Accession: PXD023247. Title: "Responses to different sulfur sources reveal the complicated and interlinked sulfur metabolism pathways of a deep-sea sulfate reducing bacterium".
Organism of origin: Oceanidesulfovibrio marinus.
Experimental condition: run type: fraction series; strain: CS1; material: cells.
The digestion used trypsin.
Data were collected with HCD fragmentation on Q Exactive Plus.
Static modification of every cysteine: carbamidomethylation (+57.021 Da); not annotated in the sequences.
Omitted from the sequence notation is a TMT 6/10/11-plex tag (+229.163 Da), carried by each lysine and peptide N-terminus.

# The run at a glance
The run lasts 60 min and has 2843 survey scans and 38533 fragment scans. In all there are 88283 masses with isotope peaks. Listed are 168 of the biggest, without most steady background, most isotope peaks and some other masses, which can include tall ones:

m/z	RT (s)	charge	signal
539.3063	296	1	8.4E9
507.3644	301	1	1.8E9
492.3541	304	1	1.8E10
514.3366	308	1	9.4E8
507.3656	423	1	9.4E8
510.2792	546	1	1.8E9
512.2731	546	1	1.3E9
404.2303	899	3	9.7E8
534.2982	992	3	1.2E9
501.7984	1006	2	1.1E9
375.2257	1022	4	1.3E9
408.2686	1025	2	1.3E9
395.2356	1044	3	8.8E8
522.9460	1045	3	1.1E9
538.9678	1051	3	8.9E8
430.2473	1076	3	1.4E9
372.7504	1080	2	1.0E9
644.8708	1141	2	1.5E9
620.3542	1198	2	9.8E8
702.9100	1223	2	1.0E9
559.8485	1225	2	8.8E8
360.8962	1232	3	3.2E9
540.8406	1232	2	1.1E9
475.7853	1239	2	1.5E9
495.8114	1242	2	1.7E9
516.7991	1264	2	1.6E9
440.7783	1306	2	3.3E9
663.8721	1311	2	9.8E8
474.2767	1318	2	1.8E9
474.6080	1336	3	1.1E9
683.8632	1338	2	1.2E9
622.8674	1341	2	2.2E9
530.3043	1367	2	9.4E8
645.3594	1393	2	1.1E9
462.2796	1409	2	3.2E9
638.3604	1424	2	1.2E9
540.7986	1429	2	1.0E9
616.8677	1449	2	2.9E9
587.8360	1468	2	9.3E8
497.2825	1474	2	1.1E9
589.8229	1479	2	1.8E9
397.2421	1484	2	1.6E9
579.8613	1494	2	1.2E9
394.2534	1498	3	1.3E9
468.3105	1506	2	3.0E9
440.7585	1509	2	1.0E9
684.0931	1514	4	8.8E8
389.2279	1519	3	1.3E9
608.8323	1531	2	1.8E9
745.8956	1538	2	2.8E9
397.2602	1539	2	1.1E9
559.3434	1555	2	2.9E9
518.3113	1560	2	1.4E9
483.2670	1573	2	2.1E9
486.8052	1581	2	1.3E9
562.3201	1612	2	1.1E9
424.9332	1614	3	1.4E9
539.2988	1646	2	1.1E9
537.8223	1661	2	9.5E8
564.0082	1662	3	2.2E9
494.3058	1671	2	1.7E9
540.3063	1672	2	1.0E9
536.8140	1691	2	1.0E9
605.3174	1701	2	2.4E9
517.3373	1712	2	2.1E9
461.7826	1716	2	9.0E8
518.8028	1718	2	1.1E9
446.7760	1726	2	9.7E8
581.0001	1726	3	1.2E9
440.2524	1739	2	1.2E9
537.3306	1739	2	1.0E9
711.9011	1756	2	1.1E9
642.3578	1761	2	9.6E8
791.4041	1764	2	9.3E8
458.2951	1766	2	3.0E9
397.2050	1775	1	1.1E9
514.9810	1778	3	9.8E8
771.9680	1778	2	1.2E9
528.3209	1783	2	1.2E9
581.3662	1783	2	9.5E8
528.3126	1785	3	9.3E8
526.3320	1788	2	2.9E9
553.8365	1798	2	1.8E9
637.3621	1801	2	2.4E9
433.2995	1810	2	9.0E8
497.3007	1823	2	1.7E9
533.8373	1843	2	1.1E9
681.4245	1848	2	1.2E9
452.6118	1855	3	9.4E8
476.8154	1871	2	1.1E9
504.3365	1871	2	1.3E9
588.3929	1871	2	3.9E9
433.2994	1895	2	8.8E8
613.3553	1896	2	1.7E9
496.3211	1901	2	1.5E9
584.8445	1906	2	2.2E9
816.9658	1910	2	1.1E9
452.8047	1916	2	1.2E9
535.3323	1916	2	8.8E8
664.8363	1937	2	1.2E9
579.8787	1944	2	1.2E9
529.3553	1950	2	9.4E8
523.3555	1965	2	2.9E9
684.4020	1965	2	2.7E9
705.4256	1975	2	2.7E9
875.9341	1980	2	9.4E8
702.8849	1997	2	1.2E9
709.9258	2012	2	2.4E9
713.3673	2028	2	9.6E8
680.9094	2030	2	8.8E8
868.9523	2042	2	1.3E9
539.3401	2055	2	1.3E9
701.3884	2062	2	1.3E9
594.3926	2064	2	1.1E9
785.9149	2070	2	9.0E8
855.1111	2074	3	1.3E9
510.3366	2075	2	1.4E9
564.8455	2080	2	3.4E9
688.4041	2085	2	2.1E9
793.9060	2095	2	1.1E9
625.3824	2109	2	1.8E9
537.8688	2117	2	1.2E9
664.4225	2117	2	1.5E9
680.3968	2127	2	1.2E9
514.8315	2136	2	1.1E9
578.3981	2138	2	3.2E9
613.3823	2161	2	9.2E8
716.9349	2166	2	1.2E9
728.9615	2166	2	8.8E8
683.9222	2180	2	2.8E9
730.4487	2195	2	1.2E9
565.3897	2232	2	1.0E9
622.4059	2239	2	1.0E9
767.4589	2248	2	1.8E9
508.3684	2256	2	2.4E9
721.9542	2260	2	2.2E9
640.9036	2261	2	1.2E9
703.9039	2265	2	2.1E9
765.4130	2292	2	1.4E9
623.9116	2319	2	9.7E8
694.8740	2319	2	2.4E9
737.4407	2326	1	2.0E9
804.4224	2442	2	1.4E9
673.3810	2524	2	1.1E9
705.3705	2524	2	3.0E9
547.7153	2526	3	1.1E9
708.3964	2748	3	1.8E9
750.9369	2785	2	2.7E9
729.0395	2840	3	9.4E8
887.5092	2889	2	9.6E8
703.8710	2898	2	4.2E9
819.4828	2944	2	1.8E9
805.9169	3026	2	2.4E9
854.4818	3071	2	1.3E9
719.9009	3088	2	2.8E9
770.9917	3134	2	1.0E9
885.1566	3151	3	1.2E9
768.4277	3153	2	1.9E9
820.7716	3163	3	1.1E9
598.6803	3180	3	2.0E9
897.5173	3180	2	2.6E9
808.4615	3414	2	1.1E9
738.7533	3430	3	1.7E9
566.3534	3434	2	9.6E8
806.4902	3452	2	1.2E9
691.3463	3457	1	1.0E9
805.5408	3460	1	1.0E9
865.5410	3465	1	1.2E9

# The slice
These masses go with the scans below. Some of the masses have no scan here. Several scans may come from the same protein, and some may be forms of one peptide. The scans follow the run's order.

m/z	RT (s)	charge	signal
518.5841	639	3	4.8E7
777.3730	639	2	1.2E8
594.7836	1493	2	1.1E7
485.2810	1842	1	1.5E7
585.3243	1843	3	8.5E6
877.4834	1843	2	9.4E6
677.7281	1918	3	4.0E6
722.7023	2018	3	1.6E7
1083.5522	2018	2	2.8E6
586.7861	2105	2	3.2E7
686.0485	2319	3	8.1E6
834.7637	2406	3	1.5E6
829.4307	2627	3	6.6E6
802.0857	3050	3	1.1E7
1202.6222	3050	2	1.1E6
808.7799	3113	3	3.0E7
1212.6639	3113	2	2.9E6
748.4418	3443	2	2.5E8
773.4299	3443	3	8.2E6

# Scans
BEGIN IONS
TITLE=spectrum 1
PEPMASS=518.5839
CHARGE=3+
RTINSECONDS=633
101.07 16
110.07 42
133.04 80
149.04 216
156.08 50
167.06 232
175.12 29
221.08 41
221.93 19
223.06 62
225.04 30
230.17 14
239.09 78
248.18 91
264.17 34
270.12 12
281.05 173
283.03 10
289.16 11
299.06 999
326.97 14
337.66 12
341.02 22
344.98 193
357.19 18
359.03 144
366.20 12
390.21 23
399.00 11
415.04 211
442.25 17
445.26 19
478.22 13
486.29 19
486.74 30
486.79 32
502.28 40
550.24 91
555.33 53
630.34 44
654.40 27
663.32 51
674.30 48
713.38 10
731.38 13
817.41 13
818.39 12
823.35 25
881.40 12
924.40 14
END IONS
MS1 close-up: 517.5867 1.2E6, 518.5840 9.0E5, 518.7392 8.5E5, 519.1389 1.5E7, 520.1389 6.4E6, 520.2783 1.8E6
Peak assignments: 175.12 y1, 289.16 y2, 390.21 y3, 550.24 y4, 663.32 y5, 823.35 y6, 924.40 y7, 445.26 b2, 502.28 b3, 630.34 b4, 731.38 b5, 713.38 b5-H2O, 101.07 immonium Q, 133.04 immonium C(cam), 230.17 intact tag
Putative peptide: NTGQTCICTNR 0.90
Protein: NAD-dependent succinate-semialdehyde dehydrogenase (E8L03_07105, A0ABX6NEH9)

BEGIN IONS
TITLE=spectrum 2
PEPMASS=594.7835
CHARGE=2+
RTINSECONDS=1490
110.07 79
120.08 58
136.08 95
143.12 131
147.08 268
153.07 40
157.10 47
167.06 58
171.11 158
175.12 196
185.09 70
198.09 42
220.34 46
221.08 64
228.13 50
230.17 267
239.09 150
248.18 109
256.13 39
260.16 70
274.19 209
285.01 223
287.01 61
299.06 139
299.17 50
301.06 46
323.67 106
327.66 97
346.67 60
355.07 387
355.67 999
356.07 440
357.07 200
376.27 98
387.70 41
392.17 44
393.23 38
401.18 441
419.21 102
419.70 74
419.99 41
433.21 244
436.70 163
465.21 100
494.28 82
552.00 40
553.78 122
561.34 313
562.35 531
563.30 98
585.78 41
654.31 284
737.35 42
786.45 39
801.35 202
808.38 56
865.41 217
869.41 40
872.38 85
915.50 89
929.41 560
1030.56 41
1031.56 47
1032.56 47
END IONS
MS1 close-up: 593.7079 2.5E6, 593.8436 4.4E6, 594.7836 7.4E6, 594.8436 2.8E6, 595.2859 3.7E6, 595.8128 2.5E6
Peak assignments: 147.08 y2, 260.16 y3, 393.23 b1, 494.28 b2, 654.31 b3, 801.35 b4, 872.38 b5, 929.41 b6, 299.17 y4-H2O, 737.35 b4-CH4SO, 808.38 b5-CH4SO, 865.41 b6-CH4SO, 585.78 prec-H2O²⁺, 136.08 immonium Y, 230.17 intact tag
Putative peptide: YTCM[Oxidation]AGLGA 0.99
Protein: NAD-dependent succinate-semialdehyde dehydrogenase (E8L03_07105, A0ABX6NEH9)

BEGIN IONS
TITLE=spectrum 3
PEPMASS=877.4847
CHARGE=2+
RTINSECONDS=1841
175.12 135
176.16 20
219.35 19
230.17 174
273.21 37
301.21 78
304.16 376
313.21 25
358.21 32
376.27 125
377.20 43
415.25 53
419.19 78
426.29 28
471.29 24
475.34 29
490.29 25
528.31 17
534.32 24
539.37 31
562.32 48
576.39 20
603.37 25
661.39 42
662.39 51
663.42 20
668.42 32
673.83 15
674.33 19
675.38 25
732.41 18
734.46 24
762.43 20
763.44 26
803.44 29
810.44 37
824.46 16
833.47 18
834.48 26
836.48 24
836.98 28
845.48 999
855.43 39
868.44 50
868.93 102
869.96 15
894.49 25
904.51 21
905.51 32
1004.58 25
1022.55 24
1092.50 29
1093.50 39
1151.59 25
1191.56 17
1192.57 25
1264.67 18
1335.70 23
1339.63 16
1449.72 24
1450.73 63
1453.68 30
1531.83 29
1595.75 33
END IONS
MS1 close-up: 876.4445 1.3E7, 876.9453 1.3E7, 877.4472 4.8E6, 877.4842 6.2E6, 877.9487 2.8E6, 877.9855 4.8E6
Peak assignments: 376.27 y1, 475.34 y2, 576.39 y3, 663.42 y4, 734.46 y5, 894.49 y6, 1022.55 y7, 1151.59 y8, 1264.67 y9, 377.20 b1, 490.29 b2, 603.37 b3, 732.41 b4, 426.29 b2-CH4SO, 539.37 b3-CH4SO, 668.42 b4-CH4SO, 845.48 prec-CH4SO²⁺, 230.17 intact tag
Putative peptide: M[Oxidation]LLEQCASTVK 0.90
Protein: NAD-dependent succinate-semialdehyde dehydrogenase (E8L03_07105, A0ABX6NEH9)

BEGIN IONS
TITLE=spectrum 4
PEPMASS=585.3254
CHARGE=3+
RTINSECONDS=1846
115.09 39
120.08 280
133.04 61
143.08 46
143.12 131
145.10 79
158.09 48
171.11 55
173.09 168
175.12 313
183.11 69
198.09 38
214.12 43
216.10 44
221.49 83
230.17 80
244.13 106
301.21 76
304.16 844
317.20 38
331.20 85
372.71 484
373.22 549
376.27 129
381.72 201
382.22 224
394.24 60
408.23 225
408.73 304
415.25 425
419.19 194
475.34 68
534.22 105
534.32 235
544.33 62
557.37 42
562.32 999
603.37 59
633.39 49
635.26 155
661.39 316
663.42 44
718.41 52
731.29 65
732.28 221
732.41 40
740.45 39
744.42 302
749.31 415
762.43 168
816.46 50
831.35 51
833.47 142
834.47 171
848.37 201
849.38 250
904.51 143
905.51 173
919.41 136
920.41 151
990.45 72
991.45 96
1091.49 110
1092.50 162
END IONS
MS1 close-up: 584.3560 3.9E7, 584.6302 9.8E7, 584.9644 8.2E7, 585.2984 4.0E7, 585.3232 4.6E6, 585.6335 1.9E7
The same neutral mass as scan 3, in a different charge state and at about the same time. The peaks in common include that scan's b3, b4, y1, y2 and y4.
Peak assignments: 376.27 y1, 475.34 y2, 663.42 y4, 603.37 b3, 732.41 b4, 133.04 immonium C(cam), 230.17 intact tag
Putative peptide: M[Oxidation]LLEQCASTVK 0.90
Protein: NAD-dependent succinate-semialdehyde dehydrogenase (E8L03_07105, A0ABX6NEH9)

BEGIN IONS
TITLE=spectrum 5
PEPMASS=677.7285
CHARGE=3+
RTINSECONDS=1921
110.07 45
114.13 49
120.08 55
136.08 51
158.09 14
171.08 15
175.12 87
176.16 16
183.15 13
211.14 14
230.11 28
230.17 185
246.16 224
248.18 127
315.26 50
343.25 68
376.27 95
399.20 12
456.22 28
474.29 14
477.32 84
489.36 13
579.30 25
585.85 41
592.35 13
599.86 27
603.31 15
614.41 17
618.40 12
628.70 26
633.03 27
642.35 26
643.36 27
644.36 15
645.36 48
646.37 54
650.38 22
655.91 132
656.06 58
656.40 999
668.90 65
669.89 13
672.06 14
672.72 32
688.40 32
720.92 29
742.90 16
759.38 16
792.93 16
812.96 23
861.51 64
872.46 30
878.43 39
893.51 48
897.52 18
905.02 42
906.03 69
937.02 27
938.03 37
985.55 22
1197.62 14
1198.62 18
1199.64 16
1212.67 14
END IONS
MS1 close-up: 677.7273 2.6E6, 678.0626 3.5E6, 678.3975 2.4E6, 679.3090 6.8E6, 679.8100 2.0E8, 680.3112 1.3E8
Peak assignments: 175.12 y1, 246.16 y2, 599.86 y9²⁺, 720.92 y11²⁺, 343.25 b1, 688.40 b8²⁺, 893.51 b12²⁺, 158.09 y1-NH3, 897.52 b6-CH4SO, 315.26 a1, 656.40 prec-CH4SO³⁺, 230.17 intact tag
Putative peptide: LM[Oxidation]TLEQGKPLAEAR 0.90
Protein: NAD-dependent succinate-semialdehyde dehydrogenase (E8L03_07105, A0ABX6NEH9)

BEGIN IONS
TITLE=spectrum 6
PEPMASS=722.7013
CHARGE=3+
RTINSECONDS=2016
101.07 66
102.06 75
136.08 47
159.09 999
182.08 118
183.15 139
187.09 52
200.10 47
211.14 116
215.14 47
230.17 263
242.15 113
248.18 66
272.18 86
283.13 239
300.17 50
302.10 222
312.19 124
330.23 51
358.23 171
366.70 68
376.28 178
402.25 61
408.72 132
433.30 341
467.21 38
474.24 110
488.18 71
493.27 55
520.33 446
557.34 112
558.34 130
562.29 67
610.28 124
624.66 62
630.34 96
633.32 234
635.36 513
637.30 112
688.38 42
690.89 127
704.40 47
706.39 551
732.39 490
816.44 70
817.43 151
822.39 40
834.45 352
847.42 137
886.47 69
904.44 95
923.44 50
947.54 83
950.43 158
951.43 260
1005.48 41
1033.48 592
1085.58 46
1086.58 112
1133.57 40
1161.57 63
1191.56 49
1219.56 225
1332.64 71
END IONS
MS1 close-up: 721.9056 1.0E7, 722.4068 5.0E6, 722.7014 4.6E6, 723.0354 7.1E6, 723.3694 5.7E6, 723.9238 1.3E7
Peak assignments: 376.28 y1, 433.30 y2, 520.33 y3, 635.36 y4, 706.39 y5, 834.45 y6, 947.54 y7, 402.25 b2, 562.29 b3, 633.32 b4, 732.39 b5, 847.42 b6, 904.44 b7, 1033.48 b8, 1219.56 b9, 1332.64 b10, 688.38 y5-H2O, 816.44 y6-H2O, 817.43 y6-NH3, 408.72 y6-H2O²⁺, 704.40 a5, 1005.48 a8, 1191.56 a9, 200.10 internal-QA, 242.15 internal-IQ, 272.18 internal-WI-CO, 300.17 internal-WI, 302.10 internal-N[Deamidated]GE, 488.18 internal-N[Deamidated]GEW, 101.07 immonium Q, 102.06 immonium E, 159.09 immonium W, 230.17 intact tag
Putative peptide: TACAVN[Deamidated]GEWIQADSGK 0.99
Protein: NAD-dependent succinate-semialdehyde dehydrogenase (E8L03_07105, A0ABX6NEH9)

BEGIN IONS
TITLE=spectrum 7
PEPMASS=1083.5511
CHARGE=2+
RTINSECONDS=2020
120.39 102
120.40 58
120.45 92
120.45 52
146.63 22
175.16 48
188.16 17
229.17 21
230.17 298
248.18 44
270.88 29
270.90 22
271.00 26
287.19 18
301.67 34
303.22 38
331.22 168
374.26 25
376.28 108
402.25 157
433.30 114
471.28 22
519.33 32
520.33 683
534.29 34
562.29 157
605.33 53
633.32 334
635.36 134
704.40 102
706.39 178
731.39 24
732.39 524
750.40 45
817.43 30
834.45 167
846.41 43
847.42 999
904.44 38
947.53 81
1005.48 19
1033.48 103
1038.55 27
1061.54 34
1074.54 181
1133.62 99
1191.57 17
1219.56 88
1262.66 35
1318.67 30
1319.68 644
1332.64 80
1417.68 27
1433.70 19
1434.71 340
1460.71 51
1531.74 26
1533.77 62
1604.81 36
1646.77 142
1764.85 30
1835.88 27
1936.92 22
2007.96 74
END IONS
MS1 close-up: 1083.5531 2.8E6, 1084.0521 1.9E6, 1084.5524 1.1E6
The same neutral mass as scan 6, in a different charge state and at about the same time. Recurring here: that scan's b10, y1, y2, y3, y4, y5, y6 and y7.
Peak assignments: 376.28 y1, 433.30 y2, 520.33 y3, 635.36 y4, 706.39 y5, 834.45 y6, 947.53 y7, 1133.62 y8, 1262.66 y9, 1319.68 y10, 1434.71 y11, 1533.77 y12, 1604.81 y13, 1764.85 y14, 1835.88 y15, 331.22 b1, 402.25 b2, 562.29 b3, 633.32 b4, 732.39 b5, 847.42 b6, 904.44 b7, 1033.48 b8, 1219.56 b9, 1332.64 b10, 1460.71 b11, 1531.74 b12, 1646.77 b13, 817.43 y6-NH3, 1417.68 y11-NH3, 303.22 a1, 374.26 a2, 534.29 a3, 605.33 a4, 704.40 a5, 1005.48 a8, 1191.57 a9, 1074.54 prec-H2O²⁺, 230.17 intact tag
Putative peptide: TACAVN[Deamidated]GEWIQADSGK 0.99
Protein: NAD-dependent succinate-semialdehyde dehydrogenase (E8L03_07105, A0ABX6NEH9)

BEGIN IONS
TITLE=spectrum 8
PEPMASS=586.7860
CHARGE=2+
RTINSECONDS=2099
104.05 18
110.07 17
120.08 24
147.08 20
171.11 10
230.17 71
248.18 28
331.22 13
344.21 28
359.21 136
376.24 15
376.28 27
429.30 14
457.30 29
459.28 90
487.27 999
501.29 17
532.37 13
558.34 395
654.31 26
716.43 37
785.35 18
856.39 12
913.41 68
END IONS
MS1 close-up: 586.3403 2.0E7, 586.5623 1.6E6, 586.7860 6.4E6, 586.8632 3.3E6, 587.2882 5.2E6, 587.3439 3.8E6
Compared with scan 2, the neutral mass is about 16.00 Da lighter. Recurring here: that scan's b3 and y2. Moved by the same mass: scan 2's b4 to 785.35, b5 to 856.39, b6 to 913.41.
Peak assignments: 147.08 y2, 654.31 b3, 785.35 b4, 856.39 b5, 913.41 b6, 104.05 immonium M, 230.17 intact tag
Putative peptide: YTCMAGLGA 0.90
Protein: NAD-dependent succinate-semialdehyde dehydrogenase (E8L03_07105, A0ABX6NEH9)

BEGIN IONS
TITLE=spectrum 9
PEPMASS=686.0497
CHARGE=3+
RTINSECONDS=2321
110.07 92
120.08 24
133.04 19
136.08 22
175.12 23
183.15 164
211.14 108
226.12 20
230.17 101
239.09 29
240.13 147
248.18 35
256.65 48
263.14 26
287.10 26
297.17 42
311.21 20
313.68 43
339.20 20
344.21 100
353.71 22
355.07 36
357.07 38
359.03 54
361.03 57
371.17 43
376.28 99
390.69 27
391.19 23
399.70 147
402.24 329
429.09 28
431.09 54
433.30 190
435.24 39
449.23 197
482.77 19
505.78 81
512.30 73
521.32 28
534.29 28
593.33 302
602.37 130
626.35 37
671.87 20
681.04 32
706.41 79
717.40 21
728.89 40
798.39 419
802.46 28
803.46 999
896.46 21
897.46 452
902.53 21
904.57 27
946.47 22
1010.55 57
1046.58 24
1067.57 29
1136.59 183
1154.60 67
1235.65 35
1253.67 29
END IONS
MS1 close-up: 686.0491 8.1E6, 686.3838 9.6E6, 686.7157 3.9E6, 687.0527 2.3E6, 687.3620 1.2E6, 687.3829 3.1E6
Peak assignments: 376.28 y1, 433.30 y2, 593.33 y3, 297.17 y3²⁺, 706.41 y4, 353.71 y4²⁺, 803.46 y5, 402.24 y5²⁺, 902.53 y6, 1046.58 y8, 344.21 b1, 512.30 b3, 626.35 b4, 798.39 b6, 897.46 b7, 1010.55 b8, 1067.57 b9, 1154.60 b10, 1253.67 b11, 1136.59 b10-H2O, 1235.65 b11-H2O, 183.15 internal-PL-CO, 211.14 internal-PL, 287.10 internal-NGD, 371.17 internal-PLC, 133.04 immonium C(cam), 230.17 intact tag
Putative peptide: NPANGDVIGSVPLCGK 0.99
Protein: NAD-dependent succinate-semialdehyde dehydrogenase (E8L03_07105, A0ABX6NEH9)

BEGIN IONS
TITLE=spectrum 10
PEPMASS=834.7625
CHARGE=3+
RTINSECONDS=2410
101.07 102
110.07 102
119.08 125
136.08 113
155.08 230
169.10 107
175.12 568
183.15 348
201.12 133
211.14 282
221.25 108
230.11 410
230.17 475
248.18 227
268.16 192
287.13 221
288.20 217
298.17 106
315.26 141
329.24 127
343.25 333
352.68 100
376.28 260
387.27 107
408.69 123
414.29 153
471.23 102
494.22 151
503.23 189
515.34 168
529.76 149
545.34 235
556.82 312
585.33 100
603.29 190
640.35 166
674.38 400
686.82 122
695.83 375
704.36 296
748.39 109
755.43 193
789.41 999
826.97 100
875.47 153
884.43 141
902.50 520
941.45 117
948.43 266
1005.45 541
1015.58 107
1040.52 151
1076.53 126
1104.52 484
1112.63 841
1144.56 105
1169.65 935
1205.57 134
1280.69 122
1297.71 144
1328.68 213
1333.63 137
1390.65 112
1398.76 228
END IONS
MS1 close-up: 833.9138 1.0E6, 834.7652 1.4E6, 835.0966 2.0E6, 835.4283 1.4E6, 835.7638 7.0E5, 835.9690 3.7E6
Peak assignments: 175.12 y1, 288.20 y2, 387.27 y3, 545.34 y5, 674.38 y6, 789.41 y7, 902.50 y8, 1015.58 y9, 1112.63 y10, 556.82 y10²⁺, 1169.65 y11, 585.33 y11²⁺, 1297.71 y12, 1398.76 y13, 329.24 b1, 704.36 b5, 948.43 b7, 1005.45 b8, 1104.52 b9, 1205.57 b10, 1333.63 b11, 1390.65 b12, 1280.69 y12-NH3, 640.35 y12-H2O²⁺, 884.43 b7-CH4SO, 941.45 b8-CH4SO, 1040.52 b9-CH4SO, 1076.53 a9, 155.08 internal-GP, 183.15 internal-PL-CO, 201.12 internal-VT, 211.14 internal-PL, 230.11 internal-TQ, 268.16 internal-GPL, 287.13 internal-TQG, 101.07 immonium Q, 230.17 intact tag
Putative peptide: VGNGM[Oxidation]EDGVTQGPLIDESAVIR 0.99
Protein: NAD-dependent succinate-semialdehyde dehydrogenase (E8L03_07105, A0ABX6NEH9)

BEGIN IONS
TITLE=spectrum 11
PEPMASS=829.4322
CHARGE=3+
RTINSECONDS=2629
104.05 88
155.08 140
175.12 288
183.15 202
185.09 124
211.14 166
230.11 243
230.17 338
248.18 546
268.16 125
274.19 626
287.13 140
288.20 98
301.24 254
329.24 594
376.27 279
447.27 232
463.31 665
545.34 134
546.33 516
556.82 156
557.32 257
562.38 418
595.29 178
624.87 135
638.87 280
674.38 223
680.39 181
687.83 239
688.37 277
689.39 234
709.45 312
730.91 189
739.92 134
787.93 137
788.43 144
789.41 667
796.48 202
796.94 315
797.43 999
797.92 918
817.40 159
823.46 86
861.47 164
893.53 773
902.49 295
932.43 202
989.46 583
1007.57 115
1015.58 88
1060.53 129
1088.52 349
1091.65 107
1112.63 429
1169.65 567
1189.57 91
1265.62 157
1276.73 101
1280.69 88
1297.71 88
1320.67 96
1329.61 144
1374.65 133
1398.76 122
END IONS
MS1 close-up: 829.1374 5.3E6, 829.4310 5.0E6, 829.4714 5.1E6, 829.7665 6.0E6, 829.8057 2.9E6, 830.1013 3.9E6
Relative to scan 10, this peptide measures about 15.99 Da lighter. Shared peaks include scan 10's y7, y8, y9, y10, y10²⁺, y11, y12 and y13. Shifted by that mass: that scan's b7 to 932.43, b8 to 989.46, b9 to 1088.52, b10 to 1189.57, b12 to 1374.65.
Peak assignments: 175.12 y1, 288.20 y2, 545.34 y5, 674.38 y6, 789.41 y7, 902.49 y8, 1015.58 y9, 1112.63 y10, 556.82 y10²⁺, 1169.65 y11, 1297.71 y12, 1398.76 y13, 329.24 b1, 557.32 b4, 817.40 b6, 932.43 b7, 989.46 b8, 1088.52 b9, 1189.57 b10, 1374.65 b12, 1280.69 y12-NH3, 301.24 a1, 1060.53 a9, 268.16 internal-GPL, 287.13 internal-TQG, 104.05 immonium M, 230.17 intact tag
Putative peptide: VGNGMEDGVTQGPLIDESAVIR 0.99
Protein: NAD-dependent succinate-semialdehyde dehydrogenase (E8L03_07105, A0ABX6NEH9)

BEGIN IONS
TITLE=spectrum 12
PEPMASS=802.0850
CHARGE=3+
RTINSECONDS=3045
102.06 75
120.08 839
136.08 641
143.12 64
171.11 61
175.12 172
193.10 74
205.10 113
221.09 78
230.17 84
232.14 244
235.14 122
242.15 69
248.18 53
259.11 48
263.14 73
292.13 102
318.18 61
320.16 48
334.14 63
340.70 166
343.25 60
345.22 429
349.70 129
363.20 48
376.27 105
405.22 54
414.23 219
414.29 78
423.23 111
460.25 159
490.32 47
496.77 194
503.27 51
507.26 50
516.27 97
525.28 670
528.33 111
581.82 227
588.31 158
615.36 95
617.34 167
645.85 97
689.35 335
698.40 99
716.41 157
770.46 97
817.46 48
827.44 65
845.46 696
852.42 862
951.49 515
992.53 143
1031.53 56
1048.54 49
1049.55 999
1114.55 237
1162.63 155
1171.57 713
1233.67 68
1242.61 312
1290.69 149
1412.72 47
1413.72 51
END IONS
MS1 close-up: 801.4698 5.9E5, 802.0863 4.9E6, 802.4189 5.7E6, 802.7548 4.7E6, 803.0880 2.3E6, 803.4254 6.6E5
Peak assignments: 175.12 y1, 232.14 y2, 345.22 y3, 460.25 y4, 588.31 y5, 689.35 y6, 852.42 y7, 951.49 y8, 1114.55 y9, 1171.57 y10, 1242.61 y11, 1412.72 y13, 343.25 b1, 414.29 b2, 528.33 b3, 615.36 b4, 716.41 b5, 845.46 b6, 992.53 b7, 1049.55 b8, 1162.63 b9, 1233.67 b10, 1290.69 b11, 698.40 b5-H2O, 827.44 b6-H2O, 1031.53 b8-H2O, 817.46 a6, 143.12 internal-GL-CO, 171.11 internal-GL, 193.10 internal-GY-CO, 205.10 internal-FG, 221.09 internal-GY, 235.14 internal-YV-CO, 242.15 internal-GLA, 263.14 internal-YV, 292.13 internal-AGY, 318.18 internal-FGL, 320.16 internal-GYV, 334.14 internal-EFG, 102.06 immonium E, 120.08 immonium F, 136.08 immonium Y, 230.17 intact tag, 1413.72 y13 iso1
Putative peptide: LANSTEFGLAGYVYTQDLGR 0.99
Protein: NAD-dependent succinate-semialdehyde dehydrogenase (E8L03_07105, A0ABX6NEH9)

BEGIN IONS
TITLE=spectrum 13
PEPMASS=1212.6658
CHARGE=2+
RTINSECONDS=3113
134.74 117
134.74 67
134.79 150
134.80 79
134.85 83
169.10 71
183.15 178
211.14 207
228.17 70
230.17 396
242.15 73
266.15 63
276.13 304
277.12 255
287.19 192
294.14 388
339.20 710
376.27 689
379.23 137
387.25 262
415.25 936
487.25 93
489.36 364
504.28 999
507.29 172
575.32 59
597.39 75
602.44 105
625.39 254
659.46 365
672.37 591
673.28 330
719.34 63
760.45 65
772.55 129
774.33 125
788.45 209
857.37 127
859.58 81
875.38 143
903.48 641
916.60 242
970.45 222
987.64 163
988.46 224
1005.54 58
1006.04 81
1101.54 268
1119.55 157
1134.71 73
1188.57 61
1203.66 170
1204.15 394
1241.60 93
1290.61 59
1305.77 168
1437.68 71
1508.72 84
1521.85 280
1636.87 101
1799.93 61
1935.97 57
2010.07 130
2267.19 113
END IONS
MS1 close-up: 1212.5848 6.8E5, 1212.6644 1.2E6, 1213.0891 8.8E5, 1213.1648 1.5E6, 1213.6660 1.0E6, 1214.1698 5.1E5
Peak assignments: 376.27 y1, 489.36 y2, 602.44 y3, 659.46 y4, 772.55 y5, 859.58 y6, 916.60 y7, 987.64 y8, 1134.71 y9, 1305.77 y11, 1521.85 y13, 1636.87 y14, 1799.93 y15, 2010.07 y17, 1005.54 y17²⁺, 287.19 b1, 415.25 b2, 625.39 b4, 788.45 b5, 903.48 b6, 1119.55 b8, 1290.61 b10, 1437.68 b11, 1508.72 b12, 1935.97 b17, 1101.54 b8-H2O, 387.25 a2, 597.39 a4, 760.45 a5, 1203.66 prec-H2O²⁺, 1204.15 prec-NH3²⁺, 183.15 internal-PL-CO, 211.14 internal-PL, 276.13 internal-FAG, 339.20 internal-QPL, 230.17 intact tag, 1006.04 y17²⁺ iso1
Putative peptide: GQPLYDSEGNFAGSLGLLK 0.99
Protein: histidine kinase (E8L03_15870, A0ABX6NKU0)

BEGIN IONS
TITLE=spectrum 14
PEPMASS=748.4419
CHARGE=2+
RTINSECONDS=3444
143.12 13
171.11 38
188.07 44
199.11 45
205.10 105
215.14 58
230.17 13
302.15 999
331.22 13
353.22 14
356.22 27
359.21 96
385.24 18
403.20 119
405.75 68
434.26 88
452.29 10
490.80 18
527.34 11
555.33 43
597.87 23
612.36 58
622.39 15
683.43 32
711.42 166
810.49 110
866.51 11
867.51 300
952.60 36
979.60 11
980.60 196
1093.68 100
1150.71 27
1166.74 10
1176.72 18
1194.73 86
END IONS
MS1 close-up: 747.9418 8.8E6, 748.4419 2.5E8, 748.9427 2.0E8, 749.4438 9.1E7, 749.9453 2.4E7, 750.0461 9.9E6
Peak assignments: 205.10 y1, 302.15 y2, 403.20 y3, 359.21 b1, 555.33 b3, 612.36 b4, 711.42 b5, 810.49 b6, 867.51 b7, 980.60 b8, 1093.68 b9, 1194.73 b10, 866.51 y8-H2O, 1176.72 b10-H2O, 331.22 a1, 527.34 a3, 683.43 a5, 952.60 a8, 1166.74 a10, 143.12 internal-GI-CO, 171.11 internal-GI, 199.11 internal-TP, 215.14 internal-IT, 353.22 internal-PVGV, 385.24 internal-GIIT, 452.29 internal-PVGVV, 230.17 intact tag
Putative peptide: EPVGVVGIITPW 0.99
Protein: NAD-dependent succinate-semialdehyde dehydrogenase (E8L03_07105, A0ABX6NEH9)

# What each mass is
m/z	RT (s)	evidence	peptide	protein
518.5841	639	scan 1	NTGQTCICTNR	NAD-dependent succinate-semialdehyde dehydrogenase (A0ABX6NEH9)
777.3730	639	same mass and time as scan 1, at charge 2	NTGQTCICTNR	NAD-dependent succinate-semialdehyde dehydrogenase (A0ABX6NEH9)
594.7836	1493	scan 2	YTCM[Oxidation]AGLGA	NAD-dependent succinate-semialdehyde dehydrogenase (A0ABX6NEH9)
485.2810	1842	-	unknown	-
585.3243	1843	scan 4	M[Oxidation]LLEQCASTVK	NAD-dependent succinate-semialdehyde dehydrogenase (A0ABX6NEH9)
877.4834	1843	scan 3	M[Oxidation]LLEQCASTVK	NAD-dependent succinate-semialdehyde dehydrogenase (A0ABX6NEH9)
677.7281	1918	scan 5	LM[Oxidation]TLEQGKPLAEAR	NAD-dependent succinate-semialdehyde dehydrogenase (A0ABX6NEH9)
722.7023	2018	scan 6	TACAVN[Deamidated]GEWIQADSGK	NAD-dependent succinate-semialdehyde dehydrogenase (A0ABX6NEH9)
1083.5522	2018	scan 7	TACAVN[Deamidated]GEWIQADSGK	NAD-dependent succinate-semialdehyde dehydrogenase (A0ABX6NEH9)
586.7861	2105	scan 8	YTCMAGLGA	NAD-dependent succinate-semialdehyde dehydrogenase (A0ABX6NEH9)
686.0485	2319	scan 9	NPANGDVIGSVPLCGK	NAD-dependent succinate-semialdehyde dehydrogenase (A0ABX6NEH9)
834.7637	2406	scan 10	VGNGM[Oxidation]EDGVTQGPLIDESAVIR	NAD-dependent succinate-semialdehyde dehydrogenase (A0ABX6NEH9)
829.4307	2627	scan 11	VGNGMEDGVTQGPLIDESAVIR	NAD-dependent succinate-semialdehyde dehydrogenase (A0ABX6NEH9)
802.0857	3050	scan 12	LANSTEFGLAGYVYTQDLGR	NAD-dependent succinate-semialdehyde dehydrogenase (A0ABX6NEH9)
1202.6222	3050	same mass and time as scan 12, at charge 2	LANSTEFGLAGYVYTQDLGR	NAD-dependent succinate-semialdehyde dehydrogenase (A0ABX6NEH9)
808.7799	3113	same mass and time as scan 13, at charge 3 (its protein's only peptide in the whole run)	GQPLYDSEGNFAGSLGLLK	histidine kinase (A0ABX6NKU0) (rests on one peptide)
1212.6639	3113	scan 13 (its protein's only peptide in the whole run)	GQPLYDSEGNFAGSLGLLK	histidine kinase (A0ABX6NKU0) (rests on one peptide)
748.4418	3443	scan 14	EPVGVVGIITPW	NAD-dependent succinate-semialdehyde dehydrogenase (A0ABX6NEH9)
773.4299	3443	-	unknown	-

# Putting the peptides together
- Scans 1, 2, 3, 4, 5, 6, 7, 8, 9, 10, 11, 12 and 14: 9 peptides of NAD-dependent succinate-semialdehyde dehydrogenase (E8L03_07105, A0ABX6NEH9). These scans cover residues 11-26, 32-47, 93-106, 145-156, 240-250, 284-294, 318-339, 406-425 and 477-485 of its 485 residues.